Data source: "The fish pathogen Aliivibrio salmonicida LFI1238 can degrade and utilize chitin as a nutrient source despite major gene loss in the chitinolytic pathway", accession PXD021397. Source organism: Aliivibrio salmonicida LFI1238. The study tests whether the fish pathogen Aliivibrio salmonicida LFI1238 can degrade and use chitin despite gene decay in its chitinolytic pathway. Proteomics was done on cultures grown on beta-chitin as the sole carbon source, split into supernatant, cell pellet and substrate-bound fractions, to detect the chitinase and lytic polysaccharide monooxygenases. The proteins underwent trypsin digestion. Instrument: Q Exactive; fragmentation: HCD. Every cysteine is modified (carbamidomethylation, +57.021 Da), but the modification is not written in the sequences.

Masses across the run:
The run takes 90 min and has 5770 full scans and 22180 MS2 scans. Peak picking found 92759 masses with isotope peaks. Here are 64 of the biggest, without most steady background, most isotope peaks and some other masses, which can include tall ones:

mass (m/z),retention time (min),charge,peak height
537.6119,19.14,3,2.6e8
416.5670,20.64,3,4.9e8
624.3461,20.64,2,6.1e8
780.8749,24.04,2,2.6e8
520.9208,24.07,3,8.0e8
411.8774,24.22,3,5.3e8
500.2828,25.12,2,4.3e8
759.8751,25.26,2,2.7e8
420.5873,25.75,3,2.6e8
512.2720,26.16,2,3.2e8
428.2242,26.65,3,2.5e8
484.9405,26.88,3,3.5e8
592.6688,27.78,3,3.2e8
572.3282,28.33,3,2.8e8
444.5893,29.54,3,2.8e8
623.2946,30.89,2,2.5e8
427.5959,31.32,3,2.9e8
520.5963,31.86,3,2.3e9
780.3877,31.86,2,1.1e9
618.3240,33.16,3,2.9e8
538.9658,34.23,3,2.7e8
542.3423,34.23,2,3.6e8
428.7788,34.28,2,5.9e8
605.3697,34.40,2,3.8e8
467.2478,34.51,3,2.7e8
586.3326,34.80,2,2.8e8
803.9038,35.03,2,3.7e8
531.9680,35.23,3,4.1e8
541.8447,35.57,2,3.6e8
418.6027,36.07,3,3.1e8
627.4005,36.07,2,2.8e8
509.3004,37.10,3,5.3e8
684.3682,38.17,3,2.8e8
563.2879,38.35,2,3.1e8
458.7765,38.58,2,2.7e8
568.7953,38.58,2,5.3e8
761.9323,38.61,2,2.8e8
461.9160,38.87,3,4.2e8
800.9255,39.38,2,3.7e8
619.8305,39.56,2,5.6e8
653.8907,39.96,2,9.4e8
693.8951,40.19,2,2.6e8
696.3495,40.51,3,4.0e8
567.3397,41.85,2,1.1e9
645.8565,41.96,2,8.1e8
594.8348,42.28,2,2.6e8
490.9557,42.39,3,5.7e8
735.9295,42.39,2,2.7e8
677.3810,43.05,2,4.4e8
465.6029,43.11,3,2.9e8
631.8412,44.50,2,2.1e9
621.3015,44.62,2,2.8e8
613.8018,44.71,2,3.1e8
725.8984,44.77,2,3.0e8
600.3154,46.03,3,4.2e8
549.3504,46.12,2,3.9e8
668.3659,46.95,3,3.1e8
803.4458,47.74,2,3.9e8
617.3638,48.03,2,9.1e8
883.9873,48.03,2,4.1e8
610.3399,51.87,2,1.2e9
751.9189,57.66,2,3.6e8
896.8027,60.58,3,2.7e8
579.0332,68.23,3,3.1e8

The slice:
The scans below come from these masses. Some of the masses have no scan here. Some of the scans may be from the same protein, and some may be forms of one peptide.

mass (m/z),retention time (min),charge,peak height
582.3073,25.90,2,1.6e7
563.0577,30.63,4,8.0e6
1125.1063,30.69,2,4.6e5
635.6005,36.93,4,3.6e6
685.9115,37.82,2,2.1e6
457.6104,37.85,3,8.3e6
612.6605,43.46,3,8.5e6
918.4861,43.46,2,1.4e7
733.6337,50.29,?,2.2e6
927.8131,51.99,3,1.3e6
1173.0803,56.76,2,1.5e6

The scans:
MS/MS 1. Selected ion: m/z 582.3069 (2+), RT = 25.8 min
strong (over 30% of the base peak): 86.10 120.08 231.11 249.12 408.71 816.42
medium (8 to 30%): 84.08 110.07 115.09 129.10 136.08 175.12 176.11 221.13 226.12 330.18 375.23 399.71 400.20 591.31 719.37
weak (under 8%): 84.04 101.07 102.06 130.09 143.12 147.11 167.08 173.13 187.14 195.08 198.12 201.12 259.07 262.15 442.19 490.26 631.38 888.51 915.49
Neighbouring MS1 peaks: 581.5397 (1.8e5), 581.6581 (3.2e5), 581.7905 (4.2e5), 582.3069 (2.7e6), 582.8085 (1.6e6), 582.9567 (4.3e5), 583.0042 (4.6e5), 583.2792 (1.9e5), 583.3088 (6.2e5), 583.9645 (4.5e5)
Annotated peaks: 175.12 (y1), 262.15 (y2), 375.23 (y3), 490.26 (y4), 591.31 (y5), 719.37 (y6), 816.42 (y7), 408.71 (y7++), 915.49 (y8), 249.12 (b2), 399.71 (y7-H2O++), 400.20 (y7-NH3++), 231.11 (b2-H2O), 330.18 (b3-H2O), 221.13 (a2), 173.13 (internal-TV-CO), 198.12 (internal-PQ-CO), 201.12 (internal-TV), 226.12 (internal-PQ), 442.19 (internal-PQTD), 84.04 (Q-NH3 immonium), 86.10 (L/I immonium), 101.07 (Q immonium), 120.08 (F immonium)
ID: FTVPQTDISR (0.99)
Source protein: Multidrug transporter, HlyD family (VSAL_I0090, B6EP36)

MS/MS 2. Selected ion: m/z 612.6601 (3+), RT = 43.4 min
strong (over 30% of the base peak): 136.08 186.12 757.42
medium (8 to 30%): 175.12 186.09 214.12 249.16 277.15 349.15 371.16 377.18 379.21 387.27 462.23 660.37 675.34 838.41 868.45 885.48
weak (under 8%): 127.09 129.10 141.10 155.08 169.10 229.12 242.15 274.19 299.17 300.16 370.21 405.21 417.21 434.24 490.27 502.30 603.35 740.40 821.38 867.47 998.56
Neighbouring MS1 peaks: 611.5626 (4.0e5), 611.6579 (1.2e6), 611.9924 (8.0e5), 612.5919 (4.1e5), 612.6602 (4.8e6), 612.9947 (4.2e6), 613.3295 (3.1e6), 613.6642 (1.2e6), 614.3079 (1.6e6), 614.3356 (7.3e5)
Annotated peaks: 175.12 (y1), 274.19 (y2), 387.27 (y3), 502.30 (y4), 603.35 (y5), 660.37 (y6), 757.42 (y7), 379.21 (y7++), 885.48 (y8), 998.56 (y9), 214.12 (b2), 377.18 (b3), 490.27 (b4), 675.34 (b6), 838.41 (b7), 740.40 (y7-NH3), 370.21 (y7-H2O++), 867.47 (y8-H2O), 868.45 (y8-NH3), 434.24 (y8-H2O++), 821.38 (b7-NH3), 186.12 (a2), 127.09 (internal-PG-CO), 155.08 (internal-PG), 186.09 (internal-GQ), 229.12 (internal-DI), 242.15 (internal-LQ), 249.16 (internal-YL-CO), 277.15 (internal-YL), 299.17 (internal-LGQ), 349.15 (internal-GQY), 371.16 (internal-PGTD), 405.21 (internal-QYL), 462.23 (internal-YLGQ), 136.08 (Y immonium)
ID: NVYLGQYLQPGTDIVR (0.99)
Source protein: Multidrug transporter, HlyD family (VSAL_I0090, B6EP36)

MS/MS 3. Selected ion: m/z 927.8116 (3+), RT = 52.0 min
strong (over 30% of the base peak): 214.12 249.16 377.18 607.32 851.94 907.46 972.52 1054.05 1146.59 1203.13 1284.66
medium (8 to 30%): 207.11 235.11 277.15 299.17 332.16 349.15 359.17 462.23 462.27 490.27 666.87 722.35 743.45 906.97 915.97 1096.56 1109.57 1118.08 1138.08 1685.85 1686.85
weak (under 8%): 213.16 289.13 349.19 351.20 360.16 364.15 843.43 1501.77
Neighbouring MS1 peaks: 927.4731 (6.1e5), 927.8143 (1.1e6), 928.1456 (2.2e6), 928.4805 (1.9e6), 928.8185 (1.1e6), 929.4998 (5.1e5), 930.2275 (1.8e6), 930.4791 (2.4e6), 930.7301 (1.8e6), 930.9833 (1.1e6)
Relative to scan 2, the neutral mass is about 945.45 Da heavier. Recurring here: scan 2's b2, b3 and b4. Moved by the same mass, divided by the ion's charge: that scan's y7++ to 851.94 (y15++ here).
Annotated peaks: 607.32 (y5), 722.35 (y6), 666.87 (y11++), 851.94 (y15++), 915.97 (y16++), 972.52 (y17++), 1054.05 (y18++), 1118.08 (y19++), 1146.59 (y20++), 1203.13 (y21++), 1284.66 (y22++), 214.12 (b2), 377.18 (b3), 490.27 (b4), 289.13 (y2-NH3), 1685.85 (y15-NH3), 843.43 (y15-NH3++), 906.97 (y16-H2O++), 907.46 (y16-NH3++), 1109.57 (y19-NH3++), 1138.08 (y20-NH3++), 359.17 (b3-H2O), 360.16 (b3-NH3), 349.19 (a3), 462.27 (a4), 213.16 (internal-IV), 249.16 (internal-YL-CO), 277.15 (internal-YL), 299.17 (internal-LGQ), 349.15 (internal-GQY), 462.23 (internal-YLGQ), 1686.85 (y15-NH3 iso1)
ID: NVYLGQYLQPGTDIVRLEDTSIMR (0.90)
Source protein: Multidrug transporter, HlyD family (VSAL_I0090, B6EP36)

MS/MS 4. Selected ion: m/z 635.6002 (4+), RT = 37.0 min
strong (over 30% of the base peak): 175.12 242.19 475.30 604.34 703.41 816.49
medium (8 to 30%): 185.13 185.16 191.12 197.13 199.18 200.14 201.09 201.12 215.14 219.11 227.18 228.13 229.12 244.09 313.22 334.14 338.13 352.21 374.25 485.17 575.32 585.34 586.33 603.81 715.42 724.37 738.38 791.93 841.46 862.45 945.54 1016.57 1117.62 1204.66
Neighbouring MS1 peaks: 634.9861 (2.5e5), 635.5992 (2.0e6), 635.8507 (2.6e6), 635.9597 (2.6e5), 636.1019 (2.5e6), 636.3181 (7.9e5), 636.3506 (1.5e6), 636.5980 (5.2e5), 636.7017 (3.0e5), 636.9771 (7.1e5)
Annotated peaks: none
ID: unidentified

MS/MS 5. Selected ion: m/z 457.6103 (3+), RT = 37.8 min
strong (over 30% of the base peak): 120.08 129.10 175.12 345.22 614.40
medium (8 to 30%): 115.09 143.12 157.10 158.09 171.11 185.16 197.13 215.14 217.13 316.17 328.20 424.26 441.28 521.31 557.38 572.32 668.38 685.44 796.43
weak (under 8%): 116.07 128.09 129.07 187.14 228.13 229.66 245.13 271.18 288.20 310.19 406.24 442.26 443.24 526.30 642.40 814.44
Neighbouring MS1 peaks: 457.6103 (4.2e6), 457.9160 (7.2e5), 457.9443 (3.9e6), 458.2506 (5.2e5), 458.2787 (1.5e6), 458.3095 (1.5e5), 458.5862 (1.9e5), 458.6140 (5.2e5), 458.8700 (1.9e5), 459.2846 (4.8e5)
Annotated peaks: 175.12 (y1), 288.20 (y2), 345.22 (y3), 229.66 (y4++), 557.38 (y5), 614.40 (y6), 685.44 (y7), 442.26 (b4), 814.44 (b8), 158.09 (y1-NH3), 271.18 (y2-NH3), 328.20 (y3-NH3), 441.28 (y4-NH3), 424.26 (b4-H2O), 521.31 (b5-H2O), 668.38 (b6-H2O), 796.43 (b8-H2O), 215.14 (a2), 129.07 (internal-AG), 129.10 (internal-GV-CO), 143.12 (internal-IG-CO), 157.10 (internal-GV), 171.11 (internal-IG), 217.13 (internal-PF-CO), 228.13 (internal-AGV), 245.13 (internal-PF), 316.17 (internal-APF), 120.08 (F immonium)
ID: EIKAPFAGVIGIR (0.99)
Source protein: Multidrug transporter, HlyD family (VSAL_I0090, B6EP36)

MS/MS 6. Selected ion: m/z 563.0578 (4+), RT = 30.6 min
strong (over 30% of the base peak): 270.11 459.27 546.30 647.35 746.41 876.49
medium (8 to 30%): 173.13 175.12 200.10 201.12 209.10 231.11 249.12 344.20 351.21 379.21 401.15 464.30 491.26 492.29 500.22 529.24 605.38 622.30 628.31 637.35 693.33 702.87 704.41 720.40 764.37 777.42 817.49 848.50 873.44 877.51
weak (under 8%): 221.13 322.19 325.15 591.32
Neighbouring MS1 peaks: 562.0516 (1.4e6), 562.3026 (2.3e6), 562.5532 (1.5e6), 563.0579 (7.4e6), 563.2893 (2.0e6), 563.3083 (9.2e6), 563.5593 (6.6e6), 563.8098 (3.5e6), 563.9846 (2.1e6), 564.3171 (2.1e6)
Annotated peaks: 175.12 (y1), 459.27 (y4), 546.30 (y5), 647.35 (y6), 746.41 (y7), 379.21 (b4), 492.29 (b5), 605.38 (b6), 720.40 (b7), 777.42 (b8), 876.49 (b9), 637.35 (b13++), 702.87 (b14++), 351.21 (a4), 464.30 (a5), 848.50 (a9), 173.13 (internal-VT-CO), 201.12 (internal-VT), 209.10 (internal-AH), 270.11 (internal-PGD), 322.19 (internal-AHI), 401.15 (internal-PGDM), 500.22 (internal-PGDMV)
ID: AVAHILDGVKPGDMVVTSGQVR (0.99)
Source protein: Multidrug transporter, HlyD family (VSAL_I0090, B6EP36)
Probably co-isolated: SRYLALLPYTDKHL [z=3] - 591.32 (b5), 704.41 (b6), 817.49 (b7), 873.44 (y7)

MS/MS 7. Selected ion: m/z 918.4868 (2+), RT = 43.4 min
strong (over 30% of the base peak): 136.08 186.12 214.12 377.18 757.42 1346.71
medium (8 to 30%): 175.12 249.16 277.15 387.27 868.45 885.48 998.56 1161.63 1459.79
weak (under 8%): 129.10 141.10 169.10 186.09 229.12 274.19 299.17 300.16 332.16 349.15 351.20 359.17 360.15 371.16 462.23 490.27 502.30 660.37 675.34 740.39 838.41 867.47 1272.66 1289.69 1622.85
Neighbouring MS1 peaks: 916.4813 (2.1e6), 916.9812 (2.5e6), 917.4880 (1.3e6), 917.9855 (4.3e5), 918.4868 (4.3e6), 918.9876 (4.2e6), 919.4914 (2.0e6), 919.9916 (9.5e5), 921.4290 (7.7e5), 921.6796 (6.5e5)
Same neutral mass as scan 2, in a different charge state and at about the same time. Recurring here: that scan's y1, y2, y3, y4, y6, y7, y8 and y9.
Annotated peaks: 175.12 (y1), 274.19 (y2), 387.27 (y3), 502.30 (y4), 660.37 (y6), 757.42 (y7), 885.48 (y8), 998.56 (y9), 1161.63 (y10), 1289.69 (y11), 1346.71 (y12), 1459.79 (y13), 1622.85 (y14), 214.12 (b2), 377.18 (b3), 490.27 (b4), 675.34 (b6), 838.41 (b7), 740.39 (y7-NH3), 867.47 (y8-H2O), 868.45 (y8-NH3), 1272.66 (y11-NH3), 359.17 (b3-H2O), 360.15 (b3-NH3), 186.12 (a2), 186.09 (internal-GQ), 229.12 (internal-DI), 249.16 (internal-YL-CO), 277.15 (internal-YL), 299.17 (internal-LGQ), 349.15 (internal-GQY), 371.16 (internal-PGTD), 462.23 (internal-YLGQ), 136.08 (Y immonium)
ID: NVYLGQYLQPGTDIVR (0.99)
Source protein: Multidrug transporter, HlyD family (VSAL_I0090, B6EP36)

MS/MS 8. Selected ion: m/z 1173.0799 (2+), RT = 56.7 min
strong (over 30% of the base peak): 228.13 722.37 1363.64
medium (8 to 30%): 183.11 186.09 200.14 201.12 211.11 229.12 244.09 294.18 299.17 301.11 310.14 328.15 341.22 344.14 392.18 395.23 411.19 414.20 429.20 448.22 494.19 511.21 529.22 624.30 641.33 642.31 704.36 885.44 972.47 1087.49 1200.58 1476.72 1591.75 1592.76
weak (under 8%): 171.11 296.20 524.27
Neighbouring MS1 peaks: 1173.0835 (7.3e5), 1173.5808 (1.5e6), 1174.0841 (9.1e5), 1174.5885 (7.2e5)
Annotated peaks: 294.18 (y2), 395.23 (y3), 524.27 (y4), 722.37 (y6), 885.44 (y7), 972.47 (y8), 1087.49 (y9), 1200.58 (y10), 1363.64 (y11), 1476.72 (y12), 1591.75 (y13), 228.13 (b2), 341.22 (b3), 641.33 (b6), 704.36 (y6-H2O), 211.11 (b2-NH3), 624.30 (b6-NH3), 200.14 (a2), 171.11 (internal-IG), 186.09 (internal-GQ), 201.12 (internal-DI-CO), 229.12 (internal-DI), 244.09 (internal-QD), 299.17 (internal-IGQ), 301.11 (internal-GQD), 310.14 (internal-PTE-H2O), 328.15 (internal-PTE), 344.14 (internal-DID), 392.18 (internal-DIY), 414.20 (internal-IGQD), 429.20 (internal-PTET), 1592.76 (y13 iso1)
ID: INIGQDIDIYIDSYPTETFK (0.99)
Source protein: Multidrug transporter, HlyD family (VSAL_I0090, B6EP36)

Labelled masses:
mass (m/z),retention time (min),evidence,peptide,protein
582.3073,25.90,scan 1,FTVPQTDISR,"Multidrug transporter, HlyD family (B6EP36)"
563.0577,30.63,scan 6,AVAHILDGVKPGDMVVTSGQVR,"Multidrug transporter, HlyD family (B6EP36)"
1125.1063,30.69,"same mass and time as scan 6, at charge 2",AVAHILDGVKPGDMVVTSGQVR,"Multidrug transporter, HlyD family (B6EP36)"
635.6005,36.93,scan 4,unknown,-
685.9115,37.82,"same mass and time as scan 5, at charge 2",EIKAPFAGVIGIR,"Multidrug transporter, HlyD family (B6EP36)"
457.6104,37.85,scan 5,EIKAPFAGVIGIR,"Multidrug transporter, HlyD family (B6EP36)"
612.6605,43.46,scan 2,NVYLGQYLQPGTDIVR,"Multidrug transporter, HlyD family (B6EP36)"
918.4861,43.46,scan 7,NVYLGQYLQPGTDIVR,"Multidrug transporter, HlyD family (B6EP36)"
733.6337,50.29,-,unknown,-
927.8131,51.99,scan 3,NVYLGQYLQPGTDIVRLEDTSIMR,"Multidrug transporter, HlyD family (B6EP36)"
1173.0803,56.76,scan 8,INIGQDIDIYIDSYPTETFK,"Multidrug transporter, HlyD family (B6EP36)"

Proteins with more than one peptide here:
- Scans 1, 2, 3, 5, 6, 7 and 8: 6 peptides of Multidrug transporter, HlyD family (VSAL_I0090, B6EP36). These scans cover residues 165-201, 204-233 and 323-344 of its 368 residues.